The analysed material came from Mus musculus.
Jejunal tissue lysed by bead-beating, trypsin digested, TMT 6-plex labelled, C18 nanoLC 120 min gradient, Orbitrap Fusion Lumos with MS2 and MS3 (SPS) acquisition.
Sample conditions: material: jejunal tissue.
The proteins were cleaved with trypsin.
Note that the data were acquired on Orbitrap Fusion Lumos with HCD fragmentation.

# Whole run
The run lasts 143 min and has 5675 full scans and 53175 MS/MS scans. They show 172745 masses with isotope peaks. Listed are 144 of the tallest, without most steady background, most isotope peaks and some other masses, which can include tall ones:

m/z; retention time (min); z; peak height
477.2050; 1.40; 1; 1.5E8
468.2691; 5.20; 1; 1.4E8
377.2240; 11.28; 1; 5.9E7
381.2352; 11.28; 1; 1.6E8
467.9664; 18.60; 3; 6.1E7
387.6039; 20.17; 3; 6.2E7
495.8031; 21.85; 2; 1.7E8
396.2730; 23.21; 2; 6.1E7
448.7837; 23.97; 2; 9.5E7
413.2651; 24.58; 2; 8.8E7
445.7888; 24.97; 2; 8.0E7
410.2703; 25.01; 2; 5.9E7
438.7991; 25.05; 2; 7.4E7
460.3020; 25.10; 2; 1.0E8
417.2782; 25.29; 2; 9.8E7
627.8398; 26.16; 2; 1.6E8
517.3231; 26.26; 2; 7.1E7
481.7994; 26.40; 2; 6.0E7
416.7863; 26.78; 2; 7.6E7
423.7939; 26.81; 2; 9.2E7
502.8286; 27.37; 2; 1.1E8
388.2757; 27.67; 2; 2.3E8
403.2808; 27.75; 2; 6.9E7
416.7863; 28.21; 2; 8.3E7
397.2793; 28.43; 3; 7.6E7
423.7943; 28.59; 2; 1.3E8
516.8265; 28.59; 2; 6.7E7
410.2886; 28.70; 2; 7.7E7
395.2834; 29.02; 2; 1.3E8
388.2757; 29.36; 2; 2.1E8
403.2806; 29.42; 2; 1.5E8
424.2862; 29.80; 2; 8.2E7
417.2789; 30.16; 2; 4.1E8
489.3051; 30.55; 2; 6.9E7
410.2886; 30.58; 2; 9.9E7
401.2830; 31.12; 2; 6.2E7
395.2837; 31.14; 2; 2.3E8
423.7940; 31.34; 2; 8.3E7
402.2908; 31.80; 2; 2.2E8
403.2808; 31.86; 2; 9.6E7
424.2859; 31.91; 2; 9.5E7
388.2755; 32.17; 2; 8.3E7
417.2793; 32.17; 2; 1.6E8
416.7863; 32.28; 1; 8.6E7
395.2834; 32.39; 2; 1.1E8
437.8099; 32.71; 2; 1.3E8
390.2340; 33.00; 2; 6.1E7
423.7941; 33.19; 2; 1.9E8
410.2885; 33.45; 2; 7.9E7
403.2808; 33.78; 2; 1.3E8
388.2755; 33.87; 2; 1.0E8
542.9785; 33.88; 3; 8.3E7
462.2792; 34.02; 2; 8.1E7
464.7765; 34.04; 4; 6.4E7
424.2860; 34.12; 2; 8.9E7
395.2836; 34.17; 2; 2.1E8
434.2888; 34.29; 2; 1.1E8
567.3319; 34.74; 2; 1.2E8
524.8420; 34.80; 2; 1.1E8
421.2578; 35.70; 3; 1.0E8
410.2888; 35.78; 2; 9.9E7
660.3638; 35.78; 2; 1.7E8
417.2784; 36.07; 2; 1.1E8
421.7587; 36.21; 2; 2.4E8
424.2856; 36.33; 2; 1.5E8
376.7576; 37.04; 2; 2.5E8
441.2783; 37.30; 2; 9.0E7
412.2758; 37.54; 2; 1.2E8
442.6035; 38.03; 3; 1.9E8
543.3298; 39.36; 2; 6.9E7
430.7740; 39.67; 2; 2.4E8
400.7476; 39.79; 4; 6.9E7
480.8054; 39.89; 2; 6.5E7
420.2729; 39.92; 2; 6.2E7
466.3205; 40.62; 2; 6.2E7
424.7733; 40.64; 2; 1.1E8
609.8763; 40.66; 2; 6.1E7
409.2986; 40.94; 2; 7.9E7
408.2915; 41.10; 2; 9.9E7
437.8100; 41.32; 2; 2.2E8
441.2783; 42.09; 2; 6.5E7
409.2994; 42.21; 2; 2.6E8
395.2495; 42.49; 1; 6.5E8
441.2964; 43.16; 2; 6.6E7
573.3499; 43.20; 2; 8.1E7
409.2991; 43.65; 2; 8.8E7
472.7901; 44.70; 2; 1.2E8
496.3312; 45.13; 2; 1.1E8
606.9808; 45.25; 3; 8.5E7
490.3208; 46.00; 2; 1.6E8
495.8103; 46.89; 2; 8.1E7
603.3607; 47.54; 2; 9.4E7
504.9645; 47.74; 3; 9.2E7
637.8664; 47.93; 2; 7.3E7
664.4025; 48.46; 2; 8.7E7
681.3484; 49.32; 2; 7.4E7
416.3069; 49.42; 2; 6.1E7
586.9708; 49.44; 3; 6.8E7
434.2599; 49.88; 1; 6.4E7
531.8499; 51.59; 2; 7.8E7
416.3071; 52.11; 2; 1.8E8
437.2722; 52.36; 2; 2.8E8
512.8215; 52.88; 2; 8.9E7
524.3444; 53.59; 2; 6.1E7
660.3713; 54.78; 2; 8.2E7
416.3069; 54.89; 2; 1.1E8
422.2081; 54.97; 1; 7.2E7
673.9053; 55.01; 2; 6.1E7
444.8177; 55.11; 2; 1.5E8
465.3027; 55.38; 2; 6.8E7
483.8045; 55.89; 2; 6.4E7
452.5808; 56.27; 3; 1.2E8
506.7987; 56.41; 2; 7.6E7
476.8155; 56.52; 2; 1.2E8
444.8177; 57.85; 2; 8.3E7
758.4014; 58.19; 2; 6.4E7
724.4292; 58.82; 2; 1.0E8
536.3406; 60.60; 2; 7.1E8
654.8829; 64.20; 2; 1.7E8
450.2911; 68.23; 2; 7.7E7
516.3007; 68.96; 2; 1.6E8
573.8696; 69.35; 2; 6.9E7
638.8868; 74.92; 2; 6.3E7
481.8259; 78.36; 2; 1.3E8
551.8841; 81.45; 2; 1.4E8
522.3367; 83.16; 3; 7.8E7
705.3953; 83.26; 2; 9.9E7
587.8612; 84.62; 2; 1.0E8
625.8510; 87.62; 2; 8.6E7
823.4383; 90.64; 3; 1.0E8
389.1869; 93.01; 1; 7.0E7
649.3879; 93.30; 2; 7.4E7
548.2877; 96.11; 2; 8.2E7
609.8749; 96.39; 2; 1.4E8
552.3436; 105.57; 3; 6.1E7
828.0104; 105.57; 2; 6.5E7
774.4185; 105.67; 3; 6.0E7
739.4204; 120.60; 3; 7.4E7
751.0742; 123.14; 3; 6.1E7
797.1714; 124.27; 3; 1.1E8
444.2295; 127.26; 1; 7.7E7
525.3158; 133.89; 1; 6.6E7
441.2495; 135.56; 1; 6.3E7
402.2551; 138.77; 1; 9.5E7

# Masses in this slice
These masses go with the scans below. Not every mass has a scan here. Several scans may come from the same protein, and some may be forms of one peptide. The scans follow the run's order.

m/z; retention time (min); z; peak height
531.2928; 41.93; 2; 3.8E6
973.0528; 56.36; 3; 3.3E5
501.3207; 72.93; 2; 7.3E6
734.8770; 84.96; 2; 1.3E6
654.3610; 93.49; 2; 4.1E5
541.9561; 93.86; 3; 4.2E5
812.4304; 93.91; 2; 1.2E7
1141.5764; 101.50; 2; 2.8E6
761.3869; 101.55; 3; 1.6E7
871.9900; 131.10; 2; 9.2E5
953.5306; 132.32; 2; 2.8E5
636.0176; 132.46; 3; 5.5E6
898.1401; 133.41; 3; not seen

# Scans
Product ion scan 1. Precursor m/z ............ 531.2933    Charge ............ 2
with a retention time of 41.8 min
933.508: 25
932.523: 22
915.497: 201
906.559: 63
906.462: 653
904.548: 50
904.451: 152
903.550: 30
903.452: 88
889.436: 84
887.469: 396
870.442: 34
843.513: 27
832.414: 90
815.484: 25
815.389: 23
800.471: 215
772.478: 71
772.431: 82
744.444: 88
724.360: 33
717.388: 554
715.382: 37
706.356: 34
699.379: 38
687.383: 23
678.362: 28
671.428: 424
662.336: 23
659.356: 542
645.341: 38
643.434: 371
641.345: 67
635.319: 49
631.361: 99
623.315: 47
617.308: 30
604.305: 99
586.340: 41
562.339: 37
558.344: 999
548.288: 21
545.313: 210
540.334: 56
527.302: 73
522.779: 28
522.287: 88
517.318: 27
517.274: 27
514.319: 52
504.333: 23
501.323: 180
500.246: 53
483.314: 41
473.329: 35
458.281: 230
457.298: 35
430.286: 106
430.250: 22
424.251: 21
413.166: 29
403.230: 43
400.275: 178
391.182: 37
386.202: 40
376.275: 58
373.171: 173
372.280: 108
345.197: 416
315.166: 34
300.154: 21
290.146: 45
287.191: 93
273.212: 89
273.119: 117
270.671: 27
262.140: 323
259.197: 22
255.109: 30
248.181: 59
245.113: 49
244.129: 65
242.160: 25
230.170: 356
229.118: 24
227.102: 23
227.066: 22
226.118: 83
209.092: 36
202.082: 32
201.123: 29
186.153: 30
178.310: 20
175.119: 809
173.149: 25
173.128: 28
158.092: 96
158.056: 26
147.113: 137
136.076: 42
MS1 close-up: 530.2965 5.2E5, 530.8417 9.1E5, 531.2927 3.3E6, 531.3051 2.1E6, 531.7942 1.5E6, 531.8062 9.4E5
First choice: [TMT6plex]-DISNLDR - 0.50; else [TMT6plex]-DISNIDR - 0.50
Mass alone cannot separate the I and L versions.
Source protein: Creatine kinase U-type, mitochondrial (Ckmt1, P30275) (or a close relative)
Fragment annotation, taking the likeliest candidate:
158.092,y1-NH3
175.119,y1
230.170,whole tag
273.119,y2-NH3
290.146,y2
315.166,internal ISN
345.197,b1
386.202,y3-NH3
403.230,y3
430.286,a2
458.281,b2
500.246,y4-NH3
517.274,y4
517.318,a3
522.287,p-H2O^2
522.779,p-NH3^2
527.302,b3-H2O
545.313,b3
604.305,y5
631.361,a4
641.345,b4-H2O
659.356,b4
699.379,y6-H2O
717.388,y6
870.442,b6-NH3
887.469,b6

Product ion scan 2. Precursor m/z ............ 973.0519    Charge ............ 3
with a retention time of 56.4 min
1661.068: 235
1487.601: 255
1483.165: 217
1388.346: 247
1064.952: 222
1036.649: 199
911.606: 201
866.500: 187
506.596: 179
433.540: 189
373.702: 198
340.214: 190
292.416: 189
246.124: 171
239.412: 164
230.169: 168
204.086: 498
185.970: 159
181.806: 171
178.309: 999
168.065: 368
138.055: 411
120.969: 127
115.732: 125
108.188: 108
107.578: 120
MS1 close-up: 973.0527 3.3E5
First choice: no confident match

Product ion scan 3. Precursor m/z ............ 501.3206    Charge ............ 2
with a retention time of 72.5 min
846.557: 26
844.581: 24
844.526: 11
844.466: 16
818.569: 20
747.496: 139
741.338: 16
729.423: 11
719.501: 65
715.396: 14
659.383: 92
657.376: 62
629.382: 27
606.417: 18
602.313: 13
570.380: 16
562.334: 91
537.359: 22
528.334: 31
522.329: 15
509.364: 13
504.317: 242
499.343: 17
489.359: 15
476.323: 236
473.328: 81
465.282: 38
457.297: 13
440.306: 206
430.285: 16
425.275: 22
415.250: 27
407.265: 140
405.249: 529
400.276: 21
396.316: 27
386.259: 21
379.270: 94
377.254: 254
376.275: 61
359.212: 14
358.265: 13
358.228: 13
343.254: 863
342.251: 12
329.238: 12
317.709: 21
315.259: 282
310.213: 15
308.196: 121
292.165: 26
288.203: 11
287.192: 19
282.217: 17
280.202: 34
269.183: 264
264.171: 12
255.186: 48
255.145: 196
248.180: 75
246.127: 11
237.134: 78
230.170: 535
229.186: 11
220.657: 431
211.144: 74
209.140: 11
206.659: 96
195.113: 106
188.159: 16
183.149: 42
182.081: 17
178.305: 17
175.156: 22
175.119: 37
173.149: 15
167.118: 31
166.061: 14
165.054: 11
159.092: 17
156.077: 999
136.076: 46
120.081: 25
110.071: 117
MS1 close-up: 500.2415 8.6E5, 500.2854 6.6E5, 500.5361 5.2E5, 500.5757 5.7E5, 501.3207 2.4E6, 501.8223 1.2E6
First choice: [TMT6plex]-IPPPLVH - 0.90
Source protein: Creatine kinase U-type, mitochondrial (Ckmt1, P30275)
Fragment annotation:
110.071,immonium H
156.077,y1
167.118,internal PP-CO
183.149,internal PL-CO
195.113,internal PP
211.144,internal PL
230.170,whole tag
237.134,y2-H2O
255.145,y2
292.165,internal PPP
308.196,internal PPL
310.213,internal PLV
315.259,a1
343.254,b1
405.249,internal PPPL
407.265,internal PPLV
440.306,b2
465.282,y4
504.317,internal PPPLV
509.364,a3
537.359,b3
562.334,y5
659.383,y6
719.501,a5
747.496,b5
818.569,a6
846.557,b6

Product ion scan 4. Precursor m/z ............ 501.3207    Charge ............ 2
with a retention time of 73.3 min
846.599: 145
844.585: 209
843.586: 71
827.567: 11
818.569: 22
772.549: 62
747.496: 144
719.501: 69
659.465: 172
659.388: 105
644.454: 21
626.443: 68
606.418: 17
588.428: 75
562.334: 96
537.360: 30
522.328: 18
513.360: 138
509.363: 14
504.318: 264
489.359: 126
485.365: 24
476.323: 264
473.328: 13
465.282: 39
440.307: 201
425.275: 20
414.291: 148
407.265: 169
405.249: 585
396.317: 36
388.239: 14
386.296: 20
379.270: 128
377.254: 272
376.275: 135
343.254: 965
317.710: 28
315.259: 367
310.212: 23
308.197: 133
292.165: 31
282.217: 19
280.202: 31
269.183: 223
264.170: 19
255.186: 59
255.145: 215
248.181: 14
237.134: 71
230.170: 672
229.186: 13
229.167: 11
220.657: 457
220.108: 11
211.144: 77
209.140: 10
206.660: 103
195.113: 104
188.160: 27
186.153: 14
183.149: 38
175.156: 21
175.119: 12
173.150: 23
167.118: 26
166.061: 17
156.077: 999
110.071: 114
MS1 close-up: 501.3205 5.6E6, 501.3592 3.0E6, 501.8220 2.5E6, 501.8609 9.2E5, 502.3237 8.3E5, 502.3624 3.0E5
The same precursor as scan 3. Shared peaks include that scan's b2, b3, b5, y1, y2, y4, y5 and y6.
First choice: [TMT6plex]-IPPPLVH - 0.95
Source protein: Creatine kinase U-type, mitochondrial (Ckmt1, P30275)
Fragment annotation:
110.071,immonium H
156.077,y1
230.170,whole tag
237.134,y2-H2O
255.145,y2
292.165,internal PPP
308.197,internal PPL
310.212,internal PLV
315.259,a1
343.254,b1
405.249,internal PPPL
407.265,internal PPLV
440.307,b2
465.282,y4
504.318,internal PPPLV
509.363,a3
537.360,b3
562.334,y5
659.388,y6
719.501,a5
747.496,b5

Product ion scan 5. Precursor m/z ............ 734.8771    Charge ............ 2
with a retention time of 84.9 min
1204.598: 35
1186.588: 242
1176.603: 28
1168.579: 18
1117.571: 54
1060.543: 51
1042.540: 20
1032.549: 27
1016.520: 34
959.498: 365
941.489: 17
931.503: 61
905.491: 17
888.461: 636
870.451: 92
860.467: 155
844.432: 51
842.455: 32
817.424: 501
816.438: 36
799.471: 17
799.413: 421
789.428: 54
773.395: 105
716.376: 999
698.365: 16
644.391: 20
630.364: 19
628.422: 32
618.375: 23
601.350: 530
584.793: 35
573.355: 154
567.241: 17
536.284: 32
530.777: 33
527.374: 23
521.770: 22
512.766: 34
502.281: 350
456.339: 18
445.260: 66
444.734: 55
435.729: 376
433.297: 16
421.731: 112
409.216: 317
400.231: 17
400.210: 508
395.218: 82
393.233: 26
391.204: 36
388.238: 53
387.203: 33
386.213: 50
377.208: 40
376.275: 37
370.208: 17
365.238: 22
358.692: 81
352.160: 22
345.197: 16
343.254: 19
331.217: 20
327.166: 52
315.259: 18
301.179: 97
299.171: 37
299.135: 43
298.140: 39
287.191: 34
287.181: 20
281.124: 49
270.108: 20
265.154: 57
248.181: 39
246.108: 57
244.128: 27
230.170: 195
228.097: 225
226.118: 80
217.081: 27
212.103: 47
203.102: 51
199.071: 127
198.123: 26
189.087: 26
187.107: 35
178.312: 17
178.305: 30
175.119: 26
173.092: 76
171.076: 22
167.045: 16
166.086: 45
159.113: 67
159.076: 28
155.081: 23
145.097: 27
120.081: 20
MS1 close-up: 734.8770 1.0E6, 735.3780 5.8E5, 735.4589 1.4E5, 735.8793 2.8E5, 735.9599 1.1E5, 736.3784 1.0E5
First choice: [TMT6plex]-GTGGVDTAATGSVF - 0.99
Source protein: Creatine kinase U-type, mitochondrial (Ckmt1, P30275)
Fragment annotation:
120.081,immonium F
145.097,internal TA-CO
155.081,internal TA-H2O
159.076,internal TG
159.113,internal SV-CO
166.086,y1
173.092,internal TA
187.107,internal SV
189.087,internal DT-CO
199.071,internal DT-H2O
217.081,internal DT
226.118,internal TAA-H2O
228.097,internal TGS-H2O
230.170,whole tag
244.128,internal TAA
246.108,internal TGS
265.154,y2
287.191,b1
388.238,b2
445.260,b3
502.281,b4
573.355,a5
601.350,b5
698.365,b6-H2O
716.376,b6
789.428,a7
799.413,b7-H2O
817.424,b7
860.467,a8
870.451,b8-H2O
888.461,b8
931.503,a9
941.489,b9-H2O
959.498,b9
1032.549,a10
1042.540,b10-H2O
1060.543,b10
1117.571,b11
1176.603,a12
1186.588,b12-H2O
1204.598,b12

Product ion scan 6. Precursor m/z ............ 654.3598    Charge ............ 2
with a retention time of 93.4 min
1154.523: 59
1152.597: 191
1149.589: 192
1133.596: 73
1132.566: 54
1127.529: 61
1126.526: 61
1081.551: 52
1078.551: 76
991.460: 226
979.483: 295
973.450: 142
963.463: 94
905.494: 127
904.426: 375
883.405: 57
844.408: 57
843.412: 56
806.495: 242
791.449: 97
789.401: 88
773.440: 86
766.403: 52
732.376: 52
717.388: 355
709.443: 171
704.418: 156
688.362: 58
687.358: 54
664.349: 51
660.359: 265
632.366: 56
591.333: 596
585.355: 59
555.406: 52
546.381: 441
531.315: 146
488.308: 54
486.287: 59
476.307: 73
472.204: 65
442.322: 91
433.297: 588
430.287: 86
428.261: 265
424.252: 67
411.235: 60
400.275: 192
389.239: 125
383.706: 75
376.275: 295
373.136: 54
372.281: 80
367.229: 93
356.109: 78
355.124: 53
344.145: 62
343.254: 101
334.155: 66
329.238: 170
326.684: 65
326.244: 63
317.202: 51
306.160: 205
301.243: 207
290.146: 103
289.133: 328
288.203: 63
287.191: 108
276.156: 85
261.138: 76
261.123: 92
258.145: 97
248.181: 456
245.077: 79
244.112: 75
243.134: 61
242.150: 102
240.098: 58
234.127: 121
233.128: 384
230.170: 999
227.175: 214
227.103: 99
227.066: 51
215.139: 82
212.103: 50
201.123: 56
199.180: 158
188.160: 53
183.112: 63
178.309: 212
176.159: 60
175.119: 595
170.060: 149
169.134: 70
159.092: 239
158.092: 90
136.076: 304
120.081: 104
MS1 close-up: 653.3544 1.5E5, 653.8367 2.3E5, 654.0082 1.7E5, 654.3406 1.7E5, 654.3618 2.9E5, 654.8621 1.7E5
First choice: [TMT6plex]-VFDISNLDR - 0.99
Source protein: Creatine kinase U-type, mitochondrial (Ckmt1, P30275)
Fragment annotation:
120.081,immonium F
158.092,y1-NH3
175.119,y1
230.170,whole tag
290.146,y2
301.243,a1
329.238,b1
476.307,b2
591.333,b3
704.418,b4
717.388,y6
773.440,b5-H2O
791.449,b5
905.494,b6
979.483,y8
1133.596,b8

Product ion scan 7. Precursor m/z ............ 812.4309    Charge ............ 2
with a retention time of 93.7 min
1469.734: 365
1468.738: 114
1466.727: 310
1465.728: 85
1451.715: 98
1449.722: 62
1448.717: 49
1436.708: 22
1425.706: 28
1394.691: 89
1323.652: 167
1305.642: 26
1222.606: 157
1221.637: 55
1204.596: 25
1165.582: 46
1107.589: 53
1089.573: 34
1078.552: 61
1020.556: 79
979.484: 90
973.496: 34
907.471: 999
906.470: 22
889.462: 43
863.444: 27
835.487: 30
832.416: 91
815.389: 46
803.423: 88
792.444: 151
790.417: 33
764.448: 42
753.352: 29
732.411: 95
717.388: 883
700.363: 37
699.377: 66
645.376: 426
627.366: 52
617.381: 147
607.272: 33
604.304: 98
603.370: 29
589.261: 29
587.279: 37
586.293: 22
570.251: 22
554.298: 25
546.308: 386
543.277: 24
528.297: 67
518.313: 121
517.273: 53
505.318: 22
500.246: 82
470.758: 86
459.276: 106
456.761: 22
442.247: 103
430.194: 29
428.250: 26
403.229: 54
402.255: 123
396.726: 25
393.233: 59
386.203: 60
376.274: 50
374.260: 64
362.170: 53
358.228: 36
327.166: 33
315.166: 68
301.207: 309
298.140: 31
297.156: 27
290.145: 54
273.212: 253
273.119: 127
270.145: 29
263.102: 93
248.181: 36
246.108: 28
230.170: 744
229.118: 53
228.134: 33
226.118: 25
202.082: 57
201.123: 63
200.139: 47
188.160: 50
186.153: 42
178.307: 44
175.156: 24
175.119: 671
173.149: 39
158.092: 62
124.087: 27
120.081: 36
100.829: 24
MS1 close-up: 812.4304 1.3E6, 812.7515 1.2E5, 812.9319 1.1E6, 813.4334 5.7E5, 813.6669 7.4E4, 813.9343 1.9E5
Relative to scan 6, this peptide measures about 316.14 Da heavier. The peaks in common include scan 6's y1, y2, y6 and y8. Moved by the same mass: scan 6's b1 to 645.376 (b5 here), b2 to 792.444 (b6 here), b3 to 907.471 (b7 here), b4 to 1020.556 (b8 here), b5 to 1107.589 (b9 here).
First choice: [TMT6plex]-ATGSVFDISNLDR - 0.99
Source protein: Creatine kinase U-type, mitochondrial (Ckmt1, P30275)
Fragment annotation:
120.081,immonium F
158.092,y1-NH3
175.119,y1
200.139,internal NL-CO
201.123,internal IS
202.082,internal SN
228.134,internal NL
229.118,internal DI
230.170,whole tag
246.108,internal TGS
263.102,internal FD
273.119,y2-NH3
273.212,a1
290.145,y2
297.156,internal ISN-H2O
301.207,b1
315.166,internal ISN
362.170,internal VFD
374.260,a2
386.203,y3-NH3
402.255,b2
403.229,y3
428.250,internal ISNL
430.194,internal DISN
459.276,b3
500.246,y4-NH3
517.273,y4
518.313,a4
528.297,b4-H2O
546.308,b4
586.293,y5-H2O
587.279,y5-NH3
604.304,y5
617.381,a5
627.366,b5-H2O
645.376,b5
699.377,y6-H2O
700.363,y6-NH3
717.388,y6
764.448,a6
792.444,b6
803.423,p-H2O^2
815.389,y7-NH3
832.416,y7
889.462,b7-H2O
907.471,b7
979.484,y8
1020.556,b8
1078.552,y9
1089.573,b9-H2O
1107.589,b9
1165.582,y10
1204.596,b10-NH3
1221.637,b10
1222.606,y11
1305.642,y12-H2O
1323.652,y12

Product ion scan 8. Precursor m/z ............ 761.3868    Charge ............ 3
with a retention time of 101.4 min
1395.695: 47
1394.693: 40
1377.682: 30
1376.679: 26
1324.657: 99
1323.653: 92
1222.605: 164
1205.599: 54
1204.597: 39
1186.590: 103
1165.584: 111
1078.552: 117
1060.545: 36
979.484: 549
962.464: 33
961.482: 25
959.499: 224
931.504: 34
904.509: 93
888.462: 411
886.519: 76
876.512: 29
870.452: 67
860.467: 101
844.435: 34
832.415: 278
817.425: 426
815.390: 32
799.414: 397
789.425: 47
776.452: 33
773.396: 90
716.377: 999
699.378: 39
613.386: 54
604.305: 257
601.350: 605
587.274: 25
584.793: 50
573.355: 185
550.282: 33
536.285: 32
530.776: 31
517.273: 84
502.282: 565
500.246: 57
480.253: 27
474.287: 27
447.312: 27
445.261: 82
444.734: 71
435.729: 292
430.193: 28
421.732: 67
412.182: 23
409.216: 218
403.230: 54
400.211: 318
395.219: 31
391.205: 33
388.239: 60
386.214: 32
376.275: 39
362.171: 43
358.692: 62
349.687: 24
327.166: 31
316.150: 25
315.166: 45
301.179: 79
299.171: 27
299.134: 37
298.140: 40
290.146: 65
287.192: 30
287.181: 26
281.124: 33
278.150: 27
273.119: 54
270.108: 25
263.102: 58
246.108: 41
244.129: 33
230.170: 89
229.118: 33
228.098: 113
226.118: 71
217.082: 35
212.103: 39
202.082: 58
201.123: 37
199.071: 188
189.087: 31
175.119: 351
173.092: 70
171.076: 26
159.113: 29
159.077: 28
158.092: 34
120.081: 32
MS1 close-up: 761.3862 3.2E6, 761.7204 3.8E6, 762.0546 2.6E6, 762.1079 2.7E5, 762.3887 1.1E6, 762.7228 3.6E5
Relative to scan 7, the neutral mass is about 658.29 Da heavier. The peaks in common include that scan's y4, y5, y7, y8, y9, y10, y11 and y12. Shifted by that mass: scan 7's b1 to 959.499 (b9 here), b2 to 1060.545 (b10 here), b4 to 1204.597 (b12 here).
First choice: [TMT6plex]-GTGGVDTAATGSVFDISNLDR - 0.99
Source protein: Creatine kinase U-type, mitochondrial (Ckmt1, P30275)
Fragment annotation:
120.081,immonium F
158.092,y1-NH3
159.077,internal TG
173.092,internal TA
175.119,y1
189.087,internal DT-CO
199.071,internal DT-H2O
201.123,internal IS
202.082,internal SN
217.082,internal DT
226.118,internal TAA-H2O
228.098,internal TGS-H2O
229.118,internal DI
230.170,whole tag
244.129,internal TAA
246.108,internal TGS
263.102,internal FD
273.119,y2-NH3
287.192,b1
290.146,y2
298.140,internal VDT-H2O
315.166,internal ISN
316.150,internal VDT
362.171,internal VFD
388.239,b2
403.230,y3
430.193,internal DISN
445.261,b3
474.287,a4
500.246,y4-NH3
502.282,b4
517.273,y4
530.776,y9-H2O^2
573.355,a5
587.274,y5-NH3
601.350,b5
604.305,y5
699.378,y6-H2O
716.377,b6
789.425,a7
799.414,b7-H2O
815.390,y7-NH3
817.425,b7
832.415,y7
860.467,a8
870.452,b8-H2O
888.462,b8
931.504,a9
959.499,b9
961.482,y8-H2O
962.464,y8-NH3
979.484,y8
1060.545,b10
1078.552,y9
1165.584,y10
1186.590,b12-H2O
1204.597,b12
1205.599,b12 isotope
1222.605,y11
1323.653,y12
1324.657,y12 isotope
1376.679,y13-H2O
1377.682,y13-H2O isotope
1394.693,y13
1395.695,y13 isotope

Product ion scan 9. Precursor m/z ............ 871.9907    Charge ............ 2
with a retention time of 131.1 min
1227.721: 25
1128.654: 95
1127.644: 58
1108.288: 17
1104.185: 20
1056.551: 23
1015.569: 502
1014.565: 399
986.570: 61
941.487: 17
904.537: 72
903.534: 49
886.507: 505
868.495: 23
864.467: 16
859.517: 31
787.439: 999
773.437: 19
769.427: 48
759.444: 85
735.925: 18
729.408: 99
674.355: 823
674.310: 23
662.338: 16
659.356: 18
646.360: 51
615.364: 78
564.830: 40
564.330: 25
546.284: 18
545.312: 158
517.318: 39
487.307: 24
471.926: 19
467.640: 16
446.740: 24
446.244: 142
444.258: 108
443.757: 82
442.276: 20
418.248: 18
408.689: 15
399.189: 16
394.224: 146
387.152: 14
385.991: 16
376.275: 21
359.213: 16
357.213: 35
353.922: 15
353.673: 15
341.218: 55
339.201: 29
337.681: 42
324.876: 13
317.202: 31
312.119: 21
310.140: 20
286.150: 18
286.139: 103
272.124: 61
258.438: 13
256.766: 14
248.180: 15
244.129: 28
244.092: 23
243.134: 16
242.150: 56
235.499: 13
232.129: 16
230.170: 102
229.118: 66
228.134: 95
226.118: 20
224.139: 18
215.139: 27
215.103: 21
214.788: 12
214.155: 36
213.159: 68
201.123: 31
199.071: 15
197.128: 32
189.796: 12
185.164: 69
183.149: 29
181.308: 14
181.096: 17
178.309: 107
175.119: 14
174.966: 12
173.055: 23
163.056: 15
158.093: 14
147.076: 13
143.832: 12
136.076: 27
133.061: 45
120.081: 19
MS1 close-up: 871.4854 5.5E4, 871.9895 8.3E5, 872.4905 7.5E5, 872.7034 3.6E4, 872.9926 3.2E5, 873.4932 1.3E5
First choice: [TMT6plex]-SEVELVQLVIDGVN - 0.50; else [TMT6plex]-SEVELVQIVIDGVN - 0.50
Mass alone cannot separate the I and L versions.
Source protein: Creatine kinase U-type, mitochondrial (Ckmt1, P30275) (or a close relative)
Fragment annotation, taking the likeliest candidate:
133.061,y1
173.055,internal DG
185.164,internal LV-CO
201.123,internal EV-CO
213.159,internal LV
214.155,internal QL-CO
215.103,y2-NH3
215.139,internal EL-CO
228.134,internal VQ
229.118,internal EV
230.170,whole tag
232.129,y2
242.150,internal QL
243.134,internal EL
272.124,y3-NH3
286.139,internal IDG
317.202,b1
341.218,internal LVQ
387.152,y4-NH3
418.248,a2
446.244,b2
517.318,a3
545.312,b3
646.360,a4
674.355,b4
729.408,y7
759.444,a5
769.427,b5-H2O
787.439,b5
868.495,b6-H2O
886.507,b6
986.570,a7
1014.565,b7
1015.569,b7 isotope
1127.644,b8

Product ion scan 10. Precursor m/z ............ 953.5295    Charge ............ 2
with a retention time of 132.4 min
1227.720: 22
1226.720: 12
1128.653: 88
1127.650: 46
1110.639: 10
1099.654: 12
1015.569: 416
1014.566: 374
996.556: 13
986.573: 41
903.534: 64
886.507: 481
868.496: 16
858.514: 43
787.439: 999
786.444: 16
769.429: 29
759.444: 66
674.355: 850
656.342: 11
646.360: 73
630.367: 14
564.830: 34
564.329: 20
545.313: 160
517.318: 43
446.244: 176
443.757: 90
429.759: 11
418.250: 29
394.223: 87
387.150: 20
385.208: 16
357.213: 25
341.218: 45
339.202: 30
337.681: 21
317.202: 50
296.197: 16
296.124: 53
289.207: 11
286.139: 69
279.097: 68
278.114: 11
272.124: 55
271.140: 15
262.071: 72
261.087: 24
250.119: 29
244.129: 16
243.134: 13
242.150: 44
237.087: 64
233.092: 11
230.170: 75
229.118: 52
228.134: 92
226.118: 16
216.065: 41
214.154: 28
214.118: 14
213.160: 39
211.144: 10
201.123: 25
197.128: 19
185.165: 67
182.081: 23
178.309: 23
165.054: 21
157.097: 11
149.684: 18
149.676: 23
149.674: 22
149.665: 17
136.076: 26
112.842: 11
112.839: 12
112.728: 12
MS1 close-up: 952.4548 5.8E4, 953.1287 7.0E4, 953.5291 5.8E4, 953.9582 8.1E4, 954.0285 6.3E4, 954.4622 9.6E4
First choice: [TMT6plex]-SEVELVQLVIDGVNY - 0.45; else [TMT6plex]-SEVELVQIVIDGVNY - 0.45
Mass alone cannot separate the I and L versions.
Source protein: Creatine kinase U-type, mitochondrial (Ckmt1, P30275) (or a close relative)
Fragment annotation, taking the likeliest candidate:
136.076,immonium Y
157.097,internal GV
182.081,y1
185.165,internal LV-CO
201.123,internal EV-CO
213.160,internal LV
214.118,internal VN
214.154,internal QL-CO
228.134,internal VQ
229.118,internal EV
230.170,whole tag
242.150,internal QL
243.134,internal EL
271.140,internal GVN
272.124,internal DGV
278.114,y2-H2O
279.097,y2-NH3
286.139,internal IDG
289.207,a1
296.124,y2
317.202,b1
341.218,internal LVQ
385.208,internal VIDG
418.250,a2
446.244,b2
517.318,a3
545.313,b3
646.360,a4
656.342,b4-H2O
674.355,b4
759.444,a5
769.429,b5-H2O
787.439,b5
858.514,a6
868.496,b6-H2O
886.507,b6
986.573,a7
996.556,b7-H2O
1014.566,b7
1015.569,b7 isotope
1099.654,a8
1127.650,b8
1226.720,b9

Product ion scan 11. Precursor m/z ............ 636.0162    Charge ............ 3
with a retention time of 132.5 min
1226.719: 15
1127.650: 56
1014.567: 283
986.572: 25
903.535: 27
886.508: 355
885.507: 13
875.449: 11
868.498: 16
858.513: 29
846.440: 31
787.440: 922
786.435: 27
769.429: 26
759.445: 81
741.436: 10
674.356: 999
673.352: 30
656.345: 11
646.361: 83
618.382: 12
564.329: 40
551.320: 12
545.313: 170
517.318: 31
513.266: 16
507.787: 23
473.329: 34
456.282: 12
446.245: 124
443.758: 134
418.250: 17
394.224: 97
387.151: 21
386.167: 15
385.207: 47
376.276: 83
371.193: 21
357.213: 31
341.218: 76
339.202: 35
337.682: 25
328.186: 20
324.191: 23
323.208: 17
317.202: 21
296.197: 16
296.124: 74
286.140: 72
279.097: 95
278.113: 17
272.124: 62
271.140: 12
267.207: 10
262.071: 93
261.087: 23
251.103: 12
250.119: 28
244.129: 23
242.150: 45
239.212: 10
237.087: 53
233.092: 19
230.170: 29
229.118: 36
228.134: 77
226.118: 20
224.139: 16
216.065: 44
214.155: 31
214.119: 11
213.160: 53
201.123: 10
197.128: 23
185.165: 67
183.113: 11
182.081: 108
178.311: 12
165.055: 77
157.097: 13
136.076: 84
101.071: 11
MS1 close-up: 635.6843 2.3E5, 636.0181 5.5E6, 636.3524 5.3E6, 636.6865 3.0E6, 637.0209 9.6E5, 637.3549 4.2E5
First choice: [TMT6plex]-SEVELVQLVIDGVNY - 0.50; else [TMT6plex]-SEVELVQIVIDGVNY - 0.50
Mass alone cannot separate the I and L versions.
Source protein: Creatine kinase U-type, mitochondrial (Ckmt1, P30275) (or a close relative)
Fragment annotation, taking the likeliest candidate:
101.071,immonium Q
136.076,immonium Y
157.097,internal GV
182.081,y1
185.165,internal LV-CO
201.123,internal EV-CO
213.160,internal LV
214.119,internal VN
214.155,internal QL-CO
228.134,internal VQ
229.118,internal EV
230.170,whole tag
242.150,internal QL
271.140,internal GVN
272.124,internal DGV
278.113,y2-H2O
279.097,y2-NH3
286.140,internal IDG
296.124,y2
317.202,b1
328.186,internal VID
341.218,internal LVQ
385.207,internal VIDG
386.167,internal DGVN
418.250,a2
446.245,b2
517.318,a3
545.313,b3
646.361,a4
656.345,b4-H2O
674.356,b4
759.445,a5
769.429,b5-H2O
787.440,b5
858.513,a6
868.498,b6-H2O
875.449,y8-NH3
886.508,b6
986.572,a7
1014.567,b7
1127.650,b8
1226.719,b9

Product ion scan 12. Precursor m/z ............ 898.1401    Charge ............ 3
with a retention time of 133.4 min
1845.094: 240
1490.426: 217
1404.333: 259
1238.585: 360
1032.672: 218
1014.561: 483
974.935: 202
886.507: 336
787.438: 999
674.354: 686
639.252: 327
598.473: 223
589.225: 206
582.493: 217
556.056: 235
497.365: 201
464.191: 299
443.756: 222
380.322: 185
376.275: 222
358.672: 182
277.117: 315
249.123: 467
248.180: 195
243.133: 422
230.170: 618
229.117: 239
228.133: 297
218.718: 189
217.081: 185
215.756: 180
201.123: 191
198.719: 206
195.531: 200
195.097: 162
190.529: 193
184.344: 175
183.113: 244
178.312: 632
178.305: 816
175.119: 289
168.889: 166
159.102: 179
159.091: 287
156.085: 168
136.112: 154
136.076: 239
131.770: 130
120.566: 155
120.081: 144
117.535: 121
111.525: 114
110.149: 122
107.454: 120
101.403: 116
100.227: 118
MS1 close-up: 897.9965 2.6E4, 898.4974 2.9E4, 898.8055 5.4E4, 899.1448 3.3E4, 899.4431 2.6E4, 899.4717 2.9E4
First choice: [TMT6plex]-SEVELVQLVIDGVNYLIDC[Carbamidomethyl]ER - 0.90
Source protein: Creatine kinase U-type, mitochondrial (Ckmt1, P30275)
Fragment annotation:
136.076,immonium Y
175.119,y1
230.170,whole tag
464.191,y3
674.354,b4
787.438,b5
886.507,b6
1014.561,b7
1238.585,y10

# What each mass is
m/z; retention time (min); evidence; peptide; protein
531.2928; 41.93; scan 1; [TMT6plex]-DISNLDR (I or L uncertain); Ckmt1 (or a close relative)
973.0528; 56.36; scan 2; not assigned; -
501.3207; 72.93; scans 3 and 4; [TMT6plex]-IPPPLVH; Ckmt1
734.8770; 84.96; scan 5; [TMT6plex]-GTGGVDTAATGSVF; Ckmt1
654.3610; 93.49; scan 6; [TMT6plex]-VFDISNLDR; Ckmt1
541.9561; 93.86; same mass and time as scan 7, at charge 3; [TMT6plex]-ATGSVFDISNLDR; Ckmt1
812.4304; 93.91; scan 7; [TMT6plex]-ATGSVFDISNLDR; Ckmt1
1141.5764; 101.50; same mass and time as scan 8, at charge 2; [TMT6plex]-GTGGVDTAATGSVFDISNLDR; Ckmt1
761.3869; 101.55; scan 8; [TMT6plex]-GTGGVDTAATGSVFDISNLDR; Ckmt1
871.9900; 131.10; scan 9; [TMT6plex]-SEVELVQLVIDGVN (I or L uncertain); Ckmt1 (or a close relative)
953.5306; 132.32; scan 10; [TMT6plex]-SEVELVQLVIDGVNY (I or L uncertain); Ckmt1 (or a close relative)
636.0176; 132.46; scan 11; [TMT6plex]-SEVELVQLVIDGVNY (I or L uncertain); Ckmt1 (or a close relative)
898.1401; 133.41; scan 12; [TMT6plex]-SEVELVQLVIDGVNYLIDC[Carbamidomethyl]ER; Ckmt1

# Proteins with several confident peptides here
- Scans 1, 3, 4, 5, 6, 7, 8, 9, 10, 11 and 12: 9 peptides of Creatine kinase U-type, mitochondrial (Ckmt1, P30275). These scans cover residues 355-375, 379-399 and 409-415 of its 418 residues. 3 of the peptides could also come from a close relative.